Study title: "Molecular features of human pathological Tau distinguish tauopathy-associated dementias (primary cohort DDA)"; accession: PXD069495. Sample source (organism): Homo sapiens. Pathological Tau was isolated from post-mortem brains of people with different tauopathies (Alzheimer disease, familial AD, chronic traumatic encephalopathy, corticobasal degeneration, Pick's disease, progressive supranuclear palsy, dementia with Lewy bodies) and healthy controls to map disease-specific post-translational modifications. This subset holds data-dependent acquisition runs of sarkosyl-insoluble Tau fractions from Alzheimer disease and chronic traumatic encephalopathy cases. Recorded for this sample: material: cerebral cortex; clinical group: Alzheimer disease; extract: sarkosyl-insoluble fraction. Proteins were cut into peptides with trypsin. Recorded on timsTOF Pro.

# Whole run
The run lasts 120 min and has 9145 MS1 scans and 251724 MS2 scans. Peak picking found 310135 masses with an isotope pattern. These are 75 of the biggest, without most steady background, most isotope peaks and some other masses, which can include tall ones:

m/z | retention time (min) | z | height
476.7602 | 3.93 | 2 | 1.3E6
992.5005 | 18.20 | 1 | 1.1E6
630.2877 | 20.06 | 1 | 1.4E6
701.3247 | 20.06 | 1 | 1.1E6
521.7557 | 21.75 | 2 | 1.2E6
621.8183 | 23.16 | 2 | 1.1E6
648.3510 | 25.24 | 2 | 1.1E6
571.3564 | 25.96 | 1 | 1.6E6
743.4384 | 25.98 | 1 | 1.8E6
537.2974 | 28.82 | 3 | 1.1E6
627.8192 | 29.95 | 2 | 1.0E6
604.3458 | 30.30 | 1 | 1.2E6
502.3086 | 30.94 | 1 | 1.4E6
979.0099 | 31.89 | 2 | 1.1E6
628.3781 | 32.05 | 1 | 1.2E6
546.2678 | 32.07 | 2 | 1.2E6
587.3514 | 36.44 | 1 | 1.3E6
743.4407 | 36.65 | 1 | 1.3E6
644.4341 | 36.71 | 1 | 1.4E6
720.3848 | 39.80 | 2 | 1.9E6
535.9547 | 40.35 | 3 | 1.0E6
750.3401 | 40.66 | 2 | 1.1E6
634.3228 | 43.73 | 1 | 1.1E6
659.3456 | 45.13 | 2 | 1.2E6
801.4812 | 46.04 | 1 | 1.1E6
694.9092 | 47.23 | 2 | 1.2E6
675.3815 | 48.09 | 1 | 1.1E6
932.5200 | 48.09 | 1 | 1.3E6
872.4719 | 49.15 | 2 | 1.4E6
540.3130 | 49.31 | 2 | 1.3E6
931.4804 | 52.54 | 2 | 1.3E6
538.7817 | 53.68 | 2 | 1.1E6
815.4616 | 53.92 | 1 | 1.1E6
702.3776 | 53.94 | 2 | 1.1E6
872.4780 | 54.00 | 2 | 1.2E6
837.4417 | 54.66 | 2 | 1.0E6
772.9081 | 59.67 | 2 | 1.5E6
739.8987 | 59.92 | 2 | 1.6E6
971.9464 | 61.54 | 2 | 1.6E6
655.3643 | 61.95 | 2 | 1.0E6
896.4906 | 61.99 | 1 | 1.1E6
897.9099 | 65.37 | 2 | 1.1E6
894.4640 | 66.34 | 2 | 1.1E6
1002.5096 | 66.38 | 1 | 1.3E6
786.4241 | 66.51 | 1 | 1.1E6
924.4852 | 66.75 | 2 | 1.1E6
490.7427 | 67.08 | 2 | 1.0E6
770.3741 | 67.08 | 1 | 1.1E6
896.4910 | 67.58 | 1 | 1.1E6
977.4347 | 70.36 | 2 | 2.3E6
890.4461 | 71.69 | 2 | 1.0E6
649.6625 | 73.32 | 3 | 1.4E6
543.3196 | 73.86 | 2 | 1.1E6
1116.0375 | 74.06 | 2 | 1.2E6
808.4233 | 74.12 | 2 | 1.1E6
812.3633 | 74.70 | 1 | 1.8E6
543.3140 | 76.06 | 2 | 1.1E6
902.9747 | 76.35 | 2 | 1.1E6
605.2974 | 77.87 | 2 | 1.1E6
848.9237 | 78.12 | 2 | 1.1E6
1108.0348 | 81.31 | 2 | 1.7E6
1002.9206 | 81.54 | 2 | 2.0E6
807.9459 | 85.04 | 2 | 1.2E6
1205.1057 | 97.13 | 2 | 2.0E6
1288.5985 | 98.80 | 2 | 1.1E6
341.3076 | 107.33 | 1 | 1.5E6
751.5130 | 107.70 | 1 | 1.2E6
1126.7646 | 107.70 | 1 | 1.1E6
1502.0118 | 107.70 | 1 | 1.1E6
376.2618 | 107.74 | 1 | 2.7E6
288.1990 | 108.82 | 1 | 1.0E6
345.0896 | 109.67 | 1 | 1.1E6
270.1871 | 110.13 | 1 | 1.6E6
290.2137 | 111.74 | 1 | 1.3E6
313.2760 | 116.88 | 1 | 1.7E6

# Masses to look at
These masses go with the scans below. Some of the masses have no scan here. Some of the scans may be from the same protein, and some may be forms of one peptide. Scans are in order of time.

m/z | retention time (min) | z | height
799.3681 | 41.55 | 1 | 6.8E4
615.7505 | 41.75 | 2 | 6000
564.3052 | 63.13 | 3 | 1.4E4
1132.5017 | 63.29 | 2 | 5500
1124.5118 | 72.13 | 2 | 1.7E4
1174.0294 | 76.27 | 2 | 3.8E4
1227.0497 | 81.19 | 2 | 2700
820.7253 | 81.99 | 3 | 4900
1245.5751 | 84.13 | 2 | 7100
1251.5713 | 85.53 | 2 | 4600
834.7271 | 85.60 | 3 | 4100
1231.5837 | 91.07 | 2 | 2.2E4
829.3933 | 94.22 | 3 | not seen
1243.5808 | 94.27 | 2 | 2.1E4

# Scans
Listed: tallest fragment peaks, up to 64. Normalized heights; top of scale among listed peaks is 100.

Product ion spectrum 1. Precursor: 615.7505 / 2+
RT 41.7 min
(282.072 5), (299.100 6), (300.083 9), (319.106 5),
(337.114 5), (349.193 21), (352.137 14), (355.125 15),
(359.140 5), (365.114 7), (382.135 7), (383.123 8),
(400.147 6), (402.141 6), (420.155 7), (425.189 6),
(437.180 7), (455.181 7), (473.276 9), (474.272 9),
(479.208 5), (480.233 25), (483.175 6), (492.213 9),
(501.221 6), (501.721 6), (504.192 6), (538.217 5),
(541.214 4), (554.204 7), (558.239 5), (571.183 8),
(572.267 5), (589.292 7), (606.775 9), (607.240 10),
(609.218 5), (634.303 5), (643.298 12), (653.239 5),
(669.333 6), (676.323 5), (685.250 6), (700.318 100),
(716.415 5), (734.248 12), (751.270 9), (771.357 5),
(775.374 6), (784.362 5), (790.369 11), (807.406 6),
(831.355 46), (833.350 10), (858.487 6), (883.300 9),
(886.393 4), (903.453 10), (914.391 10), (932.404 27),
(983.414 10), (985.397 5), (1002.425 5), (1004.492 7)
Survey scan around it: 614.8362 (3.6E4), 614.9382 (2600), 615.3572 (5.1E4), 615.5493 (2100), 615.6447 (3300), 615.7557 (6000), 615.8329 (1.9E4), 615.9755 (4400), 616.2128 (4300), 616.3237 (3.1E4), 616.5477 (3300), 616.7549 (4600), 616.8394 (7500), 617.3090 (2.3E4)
First choice: DNS(-h2o)TMGYMMAK
ID confidence: 65%
Close rivals: DNST(-h2o)MGYMMAK [15%]; none of these [20%]
Positional isomers that this scan does not fully resolve.
Assigned peaks under the best match: 349.193 (y3), 480.233 (y4), 643.298 (y5), 700.318 (y6), 831.355 (y7), 932.404 (y8), 501.221 (y9++), 558.239 (y10++), 299.100 (b3), 400.147 (b4), 751.270 (b7), 914.391 (y8-H2O), 983.414 (y9-H2O), 492.213 (y9-H2O++), 282.072 (b3-NH3), 382.135 (b4-H2O), 383.123 (b4-NH3), 571.183 (b6-NH3), 734.248 (b7-NH3), 607.240 (precursor-NH3++), 352.137 (int(MGY)), 359.140 (int(S(-h2o)TMG)), 483.175 (int(MGYM)), 501.721 (y9++ iso1)

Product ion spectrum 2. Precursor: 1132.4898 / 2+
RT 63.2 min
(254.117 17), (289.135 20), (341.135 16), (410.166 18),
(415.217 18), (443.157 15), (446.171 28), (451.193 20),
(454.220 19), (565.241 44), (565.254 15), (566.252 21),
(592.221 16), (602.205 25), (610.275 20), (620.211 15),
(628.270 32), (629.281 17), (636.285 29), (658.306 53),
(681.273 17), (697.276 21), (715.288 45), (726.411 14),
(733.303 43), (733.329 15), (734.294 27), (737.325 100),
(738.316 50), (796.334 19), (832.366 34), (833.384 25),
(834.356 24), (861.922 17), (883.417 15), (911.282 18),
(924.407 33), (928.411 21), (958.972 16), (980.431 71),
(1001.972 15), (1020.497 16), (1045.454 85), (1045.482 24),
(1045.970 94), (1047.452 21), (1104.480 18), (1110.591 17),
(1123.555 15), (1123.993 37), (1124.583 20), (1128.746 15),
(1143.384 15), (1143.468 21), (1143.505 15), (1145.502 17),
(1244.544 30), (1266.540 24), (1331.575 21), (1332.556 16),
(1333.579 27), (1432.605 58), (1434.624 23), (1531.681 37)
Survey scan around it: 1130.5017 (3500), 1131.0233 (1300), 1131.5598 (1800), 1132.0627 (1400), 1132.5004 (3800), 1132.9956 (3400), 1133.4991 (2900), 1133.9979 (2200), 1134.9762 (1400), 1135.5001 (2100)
First choice: SSPC(pam)C(pam)IVTSTYGWTANM(ox)ER
ID confidence: 99%
Close rivals: n/a
Assigned peaks: 451.193 (y3), 565.241 (y4), 636.285 (y5), 737.325 (y6), 980.431 (y8), 1143.505 (y9), 1244.544 (y10), 1331.575 (y11), 1432.605 (y12), 1531.681 (y13), 1045.454 (y17++), 446.171 (b4), 620.211 (b5), 733.303 (b6), 832.366 (b7), 254.117 (b3-H2O), 602.205 (b5-H2O), 715.288 (b6-H2O), 1266.540 (b11-H2O), 592.221 (a5), 1123.993 (precursor-NH3++), 658.306 (int(PC(pam)C(pam)IV))

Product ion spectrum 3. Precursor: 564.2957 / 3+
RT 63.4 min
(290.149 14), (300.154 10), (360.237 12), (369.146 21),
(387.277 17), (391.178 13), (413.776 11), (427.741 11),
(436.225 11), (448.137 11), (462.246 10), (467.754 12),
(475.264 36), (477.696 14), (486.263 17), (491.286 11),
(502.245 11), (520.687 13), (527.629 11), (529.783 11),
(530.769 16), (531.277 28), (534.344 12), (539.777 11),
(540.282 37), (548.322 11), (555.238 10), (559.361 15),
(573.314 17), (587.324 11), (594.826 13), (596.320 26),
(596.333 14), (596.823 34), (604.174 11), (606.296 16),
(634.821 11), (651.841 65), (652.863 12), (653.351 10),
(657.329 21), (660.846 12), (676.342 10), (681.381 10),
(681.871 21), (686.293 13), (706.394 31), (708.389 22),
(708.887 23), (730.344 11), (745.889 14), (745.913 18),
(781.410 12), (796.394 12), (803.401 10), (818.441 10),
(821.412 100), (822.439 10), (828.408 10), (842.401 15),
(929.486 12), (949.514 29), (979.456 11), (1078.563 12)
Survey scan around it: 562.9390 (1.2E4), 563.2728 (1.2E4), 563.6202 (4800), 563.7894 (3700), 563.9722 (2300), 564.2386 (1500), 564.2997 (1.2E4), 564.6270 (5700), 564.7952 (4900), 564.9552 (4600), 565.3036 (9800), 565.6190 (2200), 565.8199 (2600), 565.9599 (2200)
First choice: EAEGLLEKDGDFLVR
ID confidence: 99%
Close rivals: n/a
Assigned peaks: 387.277 (y3), 534.344 (y4), 706.394 (y6), 821.412 (y7), 949.514 (y8), 475.264 (y8++), 1078.563 (y9), 539.777 (y9++), 596.320 (y10++), 652.863 (y11++), 681.381 (y12++), 745.889 (y13++), 781.410 (y14++), 803.401 (y7-H2O), 530.769 (y9-H2O++), 531.277 (y9-NH3++), 587.324 (y10-H2O++), 369.146 (b4-H2O), 300.154 (int(EGL)), 596.823 (y10++ iso1)

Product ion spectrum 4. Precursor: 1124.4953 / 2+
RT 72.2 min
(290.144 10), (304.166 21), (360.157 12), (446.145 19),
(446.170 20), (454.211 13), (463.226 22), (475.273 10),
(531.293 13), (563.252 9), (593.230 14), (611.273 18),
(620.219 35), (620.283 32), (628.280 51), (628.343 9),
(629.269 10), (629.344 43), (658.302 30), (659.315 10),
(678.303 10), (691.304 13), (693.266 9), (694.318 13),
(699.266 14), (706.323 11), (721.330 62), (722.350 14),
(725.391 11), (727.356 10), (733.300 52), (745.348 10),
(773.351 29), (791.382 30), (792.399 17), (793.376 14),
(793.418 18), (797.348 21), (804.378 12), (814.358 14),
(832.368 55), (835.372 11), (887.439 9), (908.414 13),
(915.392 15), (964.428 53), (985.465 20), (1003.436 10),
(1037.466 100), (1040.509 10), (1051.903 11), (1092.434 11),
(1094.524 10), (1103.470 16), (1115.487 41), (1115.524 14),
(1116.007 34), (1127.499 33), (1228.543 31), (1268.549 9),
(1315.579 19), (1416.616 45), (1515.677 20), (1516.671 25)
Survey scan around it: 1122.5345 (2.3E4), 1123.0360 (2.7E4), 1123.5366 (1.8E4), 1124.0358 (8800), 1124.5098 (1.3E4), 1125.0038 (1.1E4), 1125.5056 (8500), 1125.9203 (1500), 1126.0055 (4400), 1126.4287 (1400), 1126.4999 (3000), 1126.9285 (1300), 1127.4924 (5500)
Compared with scan 2, the neutral mass is about 15.99 Da lighter. Shared peaks include that scan's b4, b5, b6 and b7. Shifted by that mass: that scan's y5 to 620.283, y6 to 721.330, y8 to 964.428, y9 to 1127.499, y10 to 1228.543.
First choice: SSPC(pam)C(pam)IVTSTYGWTANMER
ID confidence: 99%
Close rivals: n/a
Assigned peaks: 304.166 (y2), 620.283 (y5), 721.330 (y6), 964.428 (y8), 1127.499 (y9), 1228.543 (y10), 1315.579 (y11), 658.302 (y11++), 1416.616 (y12), 1515.677 (y13), 1037.466 (y17++), 446.170 (b4), 620.219 (b5), 733.300 (b6), 832.368 (b7), 814.358 (b7-H2O), 915.392 (b8-H2O), 1103.470 (b10-H2O), 804.378 (a7), 1115.487 (precursor-H2O++), 1516.671 (y13 iso1)

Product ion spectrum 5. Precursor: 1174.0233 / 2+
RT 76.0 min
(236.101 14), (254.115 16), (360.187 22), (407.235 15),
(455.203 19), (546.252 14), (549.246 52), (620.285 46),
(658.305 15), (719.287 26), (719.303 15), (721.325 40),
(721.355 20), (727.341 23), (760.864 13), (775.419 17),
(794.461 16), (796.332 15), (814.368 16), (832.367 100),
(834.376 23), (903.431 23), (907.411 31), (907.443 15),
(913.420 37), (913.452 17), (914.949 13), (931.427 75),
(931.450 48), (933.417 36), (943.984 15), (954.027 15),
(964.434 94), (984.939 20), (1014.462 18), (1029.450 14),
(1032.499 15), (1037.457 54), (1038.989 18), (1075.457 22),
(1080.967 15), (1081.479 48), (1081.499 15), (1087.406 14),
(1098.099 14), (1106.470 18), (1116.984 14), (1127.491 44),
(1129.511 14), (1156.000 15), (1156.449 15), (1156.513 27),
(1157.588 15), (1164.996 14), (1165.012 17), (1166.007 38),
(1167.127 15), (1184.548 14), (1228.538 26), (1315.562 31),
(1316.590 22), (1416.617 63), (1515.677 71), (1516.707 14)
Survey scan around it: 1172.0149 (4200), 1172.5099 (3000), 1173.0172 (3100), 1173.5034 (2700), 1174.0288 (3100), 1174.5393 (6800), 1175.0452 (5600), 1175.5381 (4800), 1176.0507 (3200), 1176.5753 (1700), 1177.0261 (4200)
Against scan 4, the neutral mass is about 99.06 Da heavier. Recurring here: that scan's y6, y8, y9, y10, y11, y12, y13 and y17++. Moved by the same mass: scan 4's b5 to 719.287 (b6 here), b6 to 832.367 (b7 here), b7 to 931.427 (b8 here).
First choice: VSSPC(pam)C(pam)IVTSTYGWTANMER
ID confidence: 99%
Close rivals: n/a
Assigned peaks: 549.246 (y4), 620.285 (y5), 721.325 (y6), 907.411 (y7), 964.434 (y8), 1127.491 (y9), 1228.538 (y10), 1315.562 (y11), 1416.617 (y12), 1515.677 (y13), 1037.457 (y17++), 1080.967 (y18++), 719.287 (b6), 832.367 (b7), 931.427 (b8), 1032.499 (b9), 814.368 (b7-H2O), 913.420 (b8-H2O), 1014.462 (b9-H2O), 1165.012 (precursor-H2O++), 658.305 (int(PC(pam)C(pam)IV))

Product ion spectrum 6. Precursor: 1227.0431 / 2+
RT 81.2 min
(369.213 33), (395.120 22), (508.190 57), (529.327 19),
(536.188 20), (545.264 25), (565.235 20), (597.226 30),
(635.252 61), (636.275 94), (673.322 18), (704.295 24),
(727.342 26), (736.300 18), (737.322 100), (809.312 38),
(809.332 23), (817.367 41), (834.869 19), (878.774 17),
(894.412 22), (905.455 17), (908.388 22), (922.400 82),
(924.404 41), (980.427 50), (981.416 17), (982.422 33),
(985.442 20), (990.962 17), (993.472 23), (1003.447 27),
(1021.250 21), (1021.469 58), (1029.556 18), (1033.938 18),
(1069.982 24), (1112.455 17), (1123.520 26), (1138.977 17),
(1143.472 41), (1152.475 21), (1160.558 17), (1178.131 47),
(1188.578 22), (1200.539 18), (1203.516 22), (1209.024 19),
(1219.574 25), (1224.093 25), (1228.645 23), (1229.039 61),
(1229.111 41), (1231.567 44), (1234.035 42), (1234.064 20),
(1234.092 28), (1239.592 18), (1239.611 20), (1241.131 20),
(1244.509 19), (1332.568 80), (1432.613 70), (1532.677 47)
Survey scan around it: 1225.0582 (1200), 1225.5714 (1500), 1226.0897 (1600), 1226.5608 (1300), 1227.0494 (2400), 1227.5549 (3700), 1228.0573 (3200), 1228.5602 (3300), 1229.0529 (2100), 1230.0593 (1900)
First choice: LVSSPC(triox)C(pam)IVTSTYGWTANM(ox)ER
ID confidence: 40%
Close rivals: none of these [60%]
Assigned peaks: 565.235 (y4), 636.275 (y5), 737.322 (y6), 980.427 (y8), 1143.472 (y9), 1432.613 (y12), 1033.938 (y17++), 809.312 (b7), 922.400 (b8), 1021.469 (b9), 673.322 (y6-CH4SO), 1112.455 (y19-NH3++), 369.213 (b4-H2O), 1003.447 (b9-H2O), 993.472 (a9), 635.252 (int(PC(triox)C(pam)IV)), 736.300 (int(PC(triox)C(pam)IVT))

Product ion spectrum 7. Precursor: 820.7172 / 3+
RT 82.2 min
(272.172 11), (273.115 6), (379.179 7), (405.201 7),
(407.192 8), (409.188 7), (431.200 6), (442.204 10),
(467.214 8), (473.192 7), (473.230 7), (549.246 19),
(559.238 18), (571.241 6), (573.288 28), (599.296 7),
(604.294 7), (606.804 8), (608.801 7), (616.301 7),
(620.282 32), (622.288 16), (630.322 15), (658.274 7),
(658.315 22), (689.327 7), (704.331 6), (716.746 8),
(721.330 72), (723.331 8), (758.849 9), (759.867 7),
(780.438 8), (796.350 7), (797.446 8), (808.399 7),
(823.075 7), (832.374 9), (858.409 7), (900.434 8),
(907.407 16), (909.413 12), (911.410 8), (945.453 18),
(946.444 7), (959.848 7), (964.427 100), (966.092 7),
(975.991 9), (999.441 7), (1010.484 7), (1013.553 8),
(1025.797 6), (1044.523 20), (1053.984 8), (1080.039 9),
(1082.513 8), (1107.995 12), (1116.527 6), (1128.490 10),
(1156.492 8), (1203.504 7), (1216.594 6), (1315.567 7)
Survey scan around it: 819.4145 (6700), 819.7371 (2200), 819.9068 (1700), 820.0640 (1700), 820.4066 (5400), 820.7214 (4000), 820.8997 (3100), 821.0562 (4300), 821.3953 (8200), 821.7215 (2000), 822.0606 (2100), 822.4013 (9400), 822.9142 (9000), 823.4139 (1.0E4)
Compared with scan 5, this peptide measures about 113.10 Da heavier. Recurring here: that scan's y4, y5, y6, y7, y8 and y11. Moved by the same mass: scan 5's b6 to 832.374 (b7 here), b7 to 945.453 (b8 here), b8 to 1044.523 (b9 here).
First choice: LVSSPC(pam)C(pam)IVTSTYGWTANMER
ID confidence: 99%
Close rivals: n/a
Assigned peaks: 549.246 (y4), 620.282 (y5), 721.330 (y6), 907.407 (y7), 964.427 (y8), 1315.567 (y11), 658.315 (b6), 832.374 (b7), 945.453 (b8), 1044.523 (b9), 559.238 (int(PC(pam)C(pam)I))

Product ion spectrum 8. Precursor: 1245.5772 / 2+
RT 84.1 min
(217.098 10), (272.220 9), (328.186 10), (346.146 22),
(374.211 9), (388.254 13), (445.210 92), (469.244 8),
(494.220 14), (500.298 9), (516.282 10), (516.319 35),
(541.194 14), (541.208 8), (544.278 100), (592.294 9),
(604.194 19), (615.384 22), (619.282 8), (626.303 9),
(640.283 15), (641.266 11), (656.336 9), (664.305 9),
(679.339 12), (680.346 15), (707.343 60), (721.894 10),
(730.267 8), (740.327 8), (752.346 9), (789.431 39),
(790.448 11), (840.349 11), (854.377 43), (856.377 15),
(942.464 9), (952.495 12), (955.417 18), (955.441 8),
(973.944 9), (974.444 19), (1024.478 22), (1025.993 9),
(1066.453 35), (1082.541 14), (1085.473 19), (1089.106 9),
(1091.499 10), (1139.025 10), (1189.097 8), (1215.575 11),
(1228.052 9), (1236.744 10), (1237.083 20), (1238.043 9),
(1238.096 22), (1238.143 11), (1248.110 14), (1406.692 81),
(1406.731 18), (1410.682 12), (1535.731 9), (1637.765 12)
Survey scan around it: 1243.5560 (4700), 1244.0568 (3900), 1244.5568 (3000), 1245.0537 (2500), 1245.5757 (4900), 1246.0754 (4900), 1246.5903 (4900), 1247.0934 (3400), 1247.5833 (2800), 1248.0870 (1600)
First choice: (fo)-GFEVVYMTEPIDEYC(pam)VQQLK
ID confidence: 35%
Close rivals: none of these [65%]
Assigned peaks: 388.254 (y3), 516.319 (y4), 615.384 (y5), 789.431 (y6), 952.495 (y7), 1406.692 (y11), 1535.731 (y12), 854.377 (b7), 955.417 (b8), 1066.453 (b9-H2O), 1237.083 (precursor-NH3++), 328.186 (int(EVV))

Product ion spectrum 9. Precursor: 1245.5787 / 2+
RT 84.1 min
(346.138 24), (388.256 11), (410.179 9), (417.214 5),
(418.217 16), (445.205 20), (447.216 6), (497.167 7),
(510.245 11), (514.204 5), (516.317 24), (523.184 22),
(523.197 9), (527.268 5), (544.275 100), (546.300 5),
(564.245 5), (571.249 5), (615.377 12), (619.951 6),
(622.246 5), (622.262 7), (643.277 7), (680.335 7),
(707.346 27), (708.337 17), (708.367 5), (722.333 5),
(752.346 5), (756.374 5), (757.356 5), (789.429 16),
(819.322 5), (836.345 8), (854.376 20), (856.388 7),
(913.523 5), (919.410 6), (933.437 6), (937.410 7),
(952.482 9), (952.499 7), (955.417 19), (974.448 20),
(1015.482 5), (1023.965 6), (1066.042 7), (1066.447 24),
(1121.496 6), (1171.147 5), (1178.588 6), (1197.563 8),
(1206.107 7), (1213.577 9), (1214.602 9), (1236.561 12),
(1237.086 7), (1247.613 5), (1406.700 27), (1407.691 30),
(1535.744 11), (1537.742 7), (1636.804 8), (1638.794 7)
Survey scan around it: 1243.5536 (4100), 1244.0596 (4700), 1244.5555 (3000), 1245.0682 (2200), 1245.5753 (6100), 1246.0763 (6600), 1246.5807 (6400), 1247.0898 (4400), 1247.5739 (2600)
First choice: (fo)-GFEVVYMTEPIDEYC(pam)VQQLK
ID confidence: 30%
Close rivals: none of these [70%]
Assigned peaks: 388.256 (y3), 516.317 (y4), 615.377 (y5), 789.429 (y6), 952.499 (y7), 1406.700 (y11), 1535.744 (y12), 1636.804 (y13), 1015.482 (y16++), 854.376 (b7), 955.417 (b8), 937.410 (b8-H2O), 1066.447 (b9-H2O), 1236.561 (precursor-H2O++), 1237.086 (precursor-NH3++)

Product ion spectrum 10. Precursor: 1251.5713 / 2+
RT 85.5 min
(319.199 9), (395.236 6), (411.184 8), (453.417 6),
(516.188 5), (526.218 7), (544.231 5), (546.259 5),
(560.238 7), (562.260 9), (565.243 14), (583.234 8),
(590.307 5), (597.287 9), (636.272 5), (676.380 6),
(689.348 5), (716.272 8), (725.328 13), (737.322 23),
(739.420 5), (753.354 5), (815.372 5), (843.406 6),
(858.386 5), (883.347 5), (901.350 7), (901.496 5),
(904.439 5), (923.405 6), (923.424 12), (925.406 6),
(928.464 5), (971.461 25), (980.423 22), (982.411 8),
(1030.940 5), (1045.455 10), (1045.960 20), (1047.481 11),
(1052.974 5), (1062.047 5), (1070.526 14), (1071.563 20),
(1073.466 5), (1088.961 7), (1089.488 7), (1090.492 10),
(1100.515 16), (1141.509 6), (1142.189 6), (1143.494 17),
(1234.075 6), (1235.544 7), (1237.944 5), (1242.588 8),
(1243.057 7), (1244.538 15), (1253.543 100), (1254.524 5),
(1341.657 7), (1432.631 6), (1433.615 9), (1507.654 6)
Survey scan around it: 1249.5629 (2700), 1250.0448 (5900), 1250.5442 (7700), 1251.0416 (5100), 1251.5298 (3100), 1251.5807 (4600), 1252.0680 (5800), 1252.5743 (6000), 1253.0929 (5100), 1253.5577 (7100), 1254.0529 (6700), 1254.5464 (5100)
Relative to scan 2, the neutral mass is about 238.16 Da heavier. Shared peaks include scan 2's y4, y5, y6, y8, y9, y10, y12 and y17++. Shifted by that mass: scan 2's b5 to 858.386 (b7 here), b6 to 971.461 (b8 here), b7 to 1070.526 (b9 here).
First choice: (+26)-LVSSPC(pam)C(pam)IVTSTYGWTANM(ox)ER
ID confidence: 85%
Close rivals: none of these [15%]
Assigned peaks: 565.243 (y4), 636.272 (y5), 737.322 (y6), 923.405 (y7), 980.423 (y8), 1143.494 (y9), 1244.538 (y10), 1432.631 (y12), 1045.455 (y17++), 1088.961 (y18++), 858.386 (b7), 971.461 (b8), 1070.526 (b9), 395.236 (b4-H2O), 1341.657 (b12-H2O), 1242.588 (precursor-H2O++), 1243.057 (precursor-NH3++), 1045.960 (y17++ iso1)

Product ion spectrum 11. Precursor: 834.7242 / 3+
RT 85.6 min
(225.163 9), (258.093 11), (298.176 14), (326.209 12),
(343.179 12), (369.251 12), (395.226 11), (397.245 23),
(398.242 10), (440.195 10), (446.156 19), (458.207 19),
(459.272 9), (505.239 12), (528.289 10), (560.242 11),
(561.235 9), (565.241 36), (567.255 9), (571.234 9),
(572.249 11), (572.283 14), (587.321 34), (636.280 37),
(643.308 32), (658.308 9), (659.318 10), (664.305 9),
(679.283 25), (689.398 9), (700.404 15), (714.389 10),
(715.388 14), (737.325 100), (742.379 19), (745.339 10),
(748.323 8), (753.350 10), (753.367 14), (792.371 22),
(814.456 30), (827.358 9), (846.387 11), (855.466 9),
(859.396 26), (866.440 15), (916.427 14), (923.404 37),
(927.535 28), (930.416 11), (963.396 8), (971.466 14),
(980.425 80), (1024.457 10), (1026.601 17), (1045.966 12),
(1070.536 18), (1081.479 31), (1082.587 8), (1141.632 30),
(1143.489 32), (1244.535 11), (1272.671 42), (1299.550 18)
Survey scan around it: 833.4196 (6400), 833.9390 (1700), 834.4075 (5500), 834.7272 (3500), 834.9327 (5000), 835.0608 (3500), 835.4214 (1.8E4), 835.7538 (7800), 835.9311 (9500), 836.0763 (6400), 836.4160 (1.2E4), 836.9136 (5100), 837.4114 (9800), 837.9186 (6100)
Same neutral mass as scan 10, in a different charge state and at about the same time. Shared peaks include scan 10's b9, y4, y5, y6, y7, y8, y9 and y10.
First choice: (+26)-LVSSPC(pam)C(pam)IVTSTYGWTANM(ox)ER
ID confidence: 85%
Close rivals: none of these [15%]
Assigned peaks: 565.241 (y4), 636.280 (y5), 737.325 (y6), 923.404 (y7), 980.425 (y8), 1143.489 (y9), 572.249 (y9++), 1244.535 (y10), 326.209 (b3), 971.466 (b8), 1070.536 (b9), 572.283 (y5-CH4SO), 916.427 (y8-CH4SO), 963.396 (y8-NH3), 395.226 (b4-H2O), 446.156 (int(PC(pam)C(pam))), 658.308 (int(PC(pam)C(pam)IV))

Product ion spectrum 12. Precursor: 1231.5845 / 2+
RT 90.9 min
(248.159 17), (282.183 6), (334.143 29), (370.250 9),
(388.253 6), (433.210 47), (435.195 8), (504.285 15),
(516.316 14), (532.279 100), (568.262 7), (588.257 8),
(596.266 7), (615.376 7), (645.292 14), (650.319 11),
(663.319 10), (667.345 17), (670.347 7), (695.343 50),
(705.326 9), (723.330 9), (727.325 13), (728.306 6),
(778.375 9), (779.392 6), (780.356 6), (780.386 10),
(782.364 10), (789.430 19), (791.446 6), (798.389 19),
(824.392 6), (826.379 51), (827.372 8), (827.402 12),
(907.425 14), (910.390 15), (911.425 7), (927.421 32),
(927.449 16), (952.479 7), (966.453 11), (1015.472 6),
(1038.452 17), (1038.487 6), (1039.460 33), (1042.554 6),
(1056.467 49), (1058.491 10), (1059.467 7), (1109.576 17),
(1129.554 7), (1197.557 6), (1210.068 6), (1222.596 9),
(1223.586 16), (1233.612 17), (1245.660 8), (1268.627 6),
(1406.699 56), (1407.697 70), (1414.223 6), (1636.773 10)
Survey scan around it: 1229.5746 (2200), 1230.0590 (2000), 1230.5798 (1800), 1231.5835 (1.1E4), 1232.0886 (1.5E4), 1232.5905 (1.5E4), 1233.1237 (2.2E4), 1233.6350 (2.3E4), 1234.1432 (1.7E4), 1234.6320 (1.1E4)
First choice: GFEVVYMTEPIDEYC(pam)VQQLK
ID confidence: 99%
Close rivals: n/a
Assigned peaks: 388.253 (y3), 516.316 (y4), 615.376 (y5), 789.430 (y6), 952.479 (y7), 1406.699 (y11), 1636.773 (y13), 1015.472 (y16++), 1129.554 (y18++), 334.143 (b3), 433.210 (b4), 532.279 (b5), 695.343 (b6), 826.379 (b7), 927.421 (b8), 1056.467 (b9), 1038.452 (b9-H2O), 504.285 (a5), 667.345 (a6), 798.389 (a7), 1222.596 (precursor-H2O++), 1407.697 (y11 iso1)

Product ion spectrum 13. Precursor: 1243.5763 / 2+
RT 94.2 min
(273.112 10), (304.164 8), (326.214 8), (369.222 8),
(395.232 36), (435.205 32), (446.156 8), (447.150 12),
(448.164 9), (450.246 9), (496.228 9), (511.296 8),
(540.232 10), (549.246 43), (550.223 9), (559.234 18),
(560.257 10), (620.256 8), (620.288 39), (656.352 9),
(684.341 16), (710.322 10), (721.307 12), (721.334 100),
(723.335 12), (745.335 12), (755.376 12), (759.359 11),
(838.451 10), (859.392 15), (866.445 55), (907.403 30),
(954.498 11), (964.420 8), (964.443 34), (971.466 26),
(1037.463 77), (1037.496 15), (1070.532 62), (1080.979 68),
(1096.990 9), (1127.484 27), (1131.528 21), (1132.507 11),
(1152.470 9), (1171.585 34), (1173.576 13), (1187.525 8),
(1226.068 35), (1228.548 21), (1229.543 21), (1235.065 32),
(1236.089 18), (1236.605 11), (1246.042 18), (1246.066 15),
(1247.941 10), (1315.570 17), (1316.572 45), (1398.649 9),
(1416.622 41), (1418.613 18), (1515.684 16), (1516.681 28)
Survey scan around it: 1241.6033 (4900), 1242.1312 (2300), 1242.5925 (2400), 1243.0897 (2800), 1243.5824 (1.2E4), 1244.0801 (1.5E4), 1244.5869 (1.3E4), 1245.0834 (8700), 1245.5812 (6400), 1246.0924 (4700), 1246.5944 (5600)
Compared with scan 10, this peptide measures about 15.99 Da lighter. Recurring here: scan 10's b8 and b9. Moved by the same mass: scan 10's y4 to 549.246, y5 to 620.288, y6 to 721.334, y7 to 907.403, y8 to 964.420.
First choice: (+26)-LVSSPC(pam)C(pam)IVTSTYGWTANMER
ID confidence: 90%
Close rivals: n/a
Assigned peaks: 304.164 (y2), 435.205 (y3), 549.246 (y4), 620.288 (y5), 721.334 (y6), 907.403 (y7), 964.420 (y8), 1127.484 (y9), 1228.548 (y10), 1315.570 (y11), 1416.622 (y12), 1515.684 (y13), 1037.463 (y17++), 1080.979 (y18++), 326.214 (b3), 684.341 (b6), 971.466 (b8), 1070.532 (b9), 1171.585 (b10), 395.232 (b4-H2O), 1235.065 (precursor-NH3++), 446.156 (int(PC(pam)C(pam))), 559.234 (int(PC(pam)C(pam)I)), 1229.543 (y10 iso1), 1516.681 (y13 iso1)

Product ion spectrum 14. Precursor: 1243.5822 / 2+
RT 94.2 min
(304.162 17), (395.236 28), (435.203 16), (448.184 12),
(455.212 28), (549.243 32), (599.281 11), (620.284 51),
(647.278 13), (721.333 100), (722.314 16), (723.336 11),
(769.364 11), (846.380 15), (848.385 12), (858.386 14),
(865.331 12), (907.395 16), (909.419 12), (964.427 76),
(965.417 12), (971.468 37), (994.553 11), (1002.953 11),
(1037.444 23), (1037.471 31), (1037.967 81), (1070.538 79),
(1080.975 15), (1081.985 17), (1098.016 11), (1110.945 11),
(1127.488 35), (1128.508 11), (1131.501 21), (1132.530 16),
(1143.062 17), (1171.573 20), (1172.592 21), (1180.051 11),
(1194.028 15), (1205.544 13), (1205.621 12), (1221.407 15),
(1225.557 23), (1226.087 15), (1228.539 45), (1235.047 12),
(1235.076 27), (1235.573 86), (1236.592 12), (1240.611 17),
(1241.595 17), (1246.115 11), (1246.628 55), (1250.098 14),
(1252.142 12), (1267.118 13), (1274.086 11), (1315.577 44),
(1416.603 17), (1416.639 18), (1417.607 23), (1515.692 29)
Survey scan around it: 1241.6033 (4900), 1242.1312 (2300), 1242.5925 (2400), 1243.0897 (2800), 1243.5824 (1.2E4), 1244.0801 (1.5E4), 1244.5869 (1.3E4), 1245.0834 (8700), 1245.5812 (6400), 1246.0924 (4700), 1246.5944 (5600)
The same precursor as scan 13 and at about the same time. The peaks in common include that scan's y8, y9, y10, y11, y12, y13, y17++ and y18++.
First choice: (+26)-LVSSPC(pam)C(pam)IVTSTYGWTANMER
ID confidence: 90%
Close rivals: n/a
Assigned peaks: 304.162 (y2), 435.203 (y3), 549.243 (y4), 620.284 (y5), 721.333 (y6), 907.395 (y7), 964.427 (y8), 1127.488 (y9), 1228.539 (y10), 1315.577 (y11), 1416.639 (y12), 1515.692 (y13), 1037.471 (y17++), 1080.975 (y18++), 858.386 (b7), 971.468 (b8), 1070.538 (b9), 1171.573 (b10), 395.236 (b4-H2O), 1240.611 (b11-H2O), 1235.076 (precursor-NH3++)

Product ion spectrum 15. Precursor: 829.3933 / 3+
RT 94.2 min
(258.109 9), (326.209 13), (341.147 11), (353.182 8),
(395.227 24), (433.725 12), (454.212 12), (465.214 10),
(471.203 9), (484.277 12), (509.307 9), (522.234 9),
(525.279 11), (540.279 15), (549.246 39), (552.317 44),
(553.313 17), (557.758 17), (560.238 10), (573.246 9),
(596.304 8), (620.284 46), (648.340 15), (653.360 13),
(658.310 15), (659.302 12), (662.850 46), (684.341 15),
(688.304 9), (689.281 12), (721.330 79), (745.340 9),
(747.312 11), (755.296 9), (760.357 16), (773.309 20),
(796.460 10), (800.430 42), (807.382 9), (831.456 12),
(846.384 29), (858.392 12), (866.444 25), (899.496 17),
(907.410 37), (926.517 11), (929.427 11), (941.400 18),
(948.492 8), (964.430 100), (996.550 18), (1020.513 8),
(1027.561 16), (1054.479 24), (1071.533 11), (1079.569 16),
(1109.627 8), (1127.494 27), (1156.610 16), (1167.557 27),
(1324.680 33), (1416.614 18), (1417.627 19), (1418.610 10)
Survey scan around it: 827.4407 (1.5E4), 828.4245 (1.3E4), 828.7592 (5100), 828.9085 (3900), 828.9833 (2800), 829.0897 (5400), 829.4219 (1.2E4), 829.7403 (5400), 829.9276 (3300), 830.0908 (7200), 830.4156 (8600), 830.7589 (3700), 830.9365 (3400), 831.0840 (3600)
The same neutral mass as scan 14, at another charge and at about the same time. Recurring here: that scan's b7, y4, y5, y6, y7, y8, y9 and y12.
First choice: (+26)-LVSSPC(pam)C(pam)IVTSTYGWTANMER
ID confidence: 90%
Close rivals: n/a
Assigned peaks: 549.246 (y4), 620.284 (y5), 721.330 (y6), 907.410 (y7), 454.212 (y7++), 964.430 (y8), 1127.494 (y9), 1416.614 (y12), 326.209 (b3), 684.341 (b6), 858.392 (b7), 395.227 (b4-H2O), 658.310 (int(PC(pam)C(pam)IV)), 1417.627 (y12 iso1)

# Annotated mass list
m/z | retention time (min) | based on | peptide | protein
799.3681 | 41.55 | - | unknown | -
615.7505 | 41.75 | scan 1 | DNS(-h2o)TMGYMMAK (site uncertain) | HSP90AB1 (or a close relative)
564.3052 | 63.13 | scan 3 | EAEGLLEKDGDFLVR | SHC3
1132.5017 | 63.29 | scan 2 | SSPC(pam)C(pam)IVTSTYGWTANM(ox)ER | HSP90AB1
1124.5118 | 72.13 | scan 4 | SSPC(pam)C(pam)IVTSTYGWTANMER | HSP90AB1
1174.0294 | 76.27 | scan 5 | VSSPC(pam)C(pam)IVTSTYGWTANMER | HSP90AB1
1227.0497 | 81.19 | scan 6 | LVSSPC(triox)C(pam)IVTSTYGWTANM(ox)ER (only a guess) | HSP90AB1, if the peptide is right
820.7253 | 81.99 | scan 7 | LVSSPC(pam)C(pam)IVTSTYGWTANMER | HSP90AB1
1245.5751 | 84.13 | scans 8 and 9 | (fo)-GFEVVYMTEPIDEYC(pam)VQQLK (only a guess) | HSP90AB1 (or a close relative), if the peptide is right
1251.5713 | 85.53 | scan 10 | (+26)-LVSSPC(pam)C(pam)IVTSTYGWTANM(ox)ER | HSP90AB1
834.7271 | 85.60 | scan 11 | (+26)-LVSSPC(pam)C(pam)IVTSTYGWTANM(ox)ER | HSP90AB1
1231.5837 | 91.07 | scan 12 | GFEVVYMTEPIDEYC(pam)VQQLK | HSP90AB1 (or a close relative)
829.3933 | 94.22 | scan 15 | (+26)-LVSSPC(pam)C(pam)IVTSTYGWTANMER | HSP90AB1
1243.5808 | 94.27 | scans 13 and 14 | (+26)-LVSSPC(pam)C(pam)IVTSTYGWTANMER | HSP90AB1

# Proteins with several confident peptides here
- Scans 1, 2, 4, 5, 7, 10, 11, 12, 13, 14 and 15: 5 peptides of Heat shock protein HSP 90-beta (HSP90AB1, P08238). These scans cover residues 507-526, 584-604 and 613-623 of its 724 residues. 2 of the peptides could also come from a close relative. Scans 6, 8 and 9 may belong here too.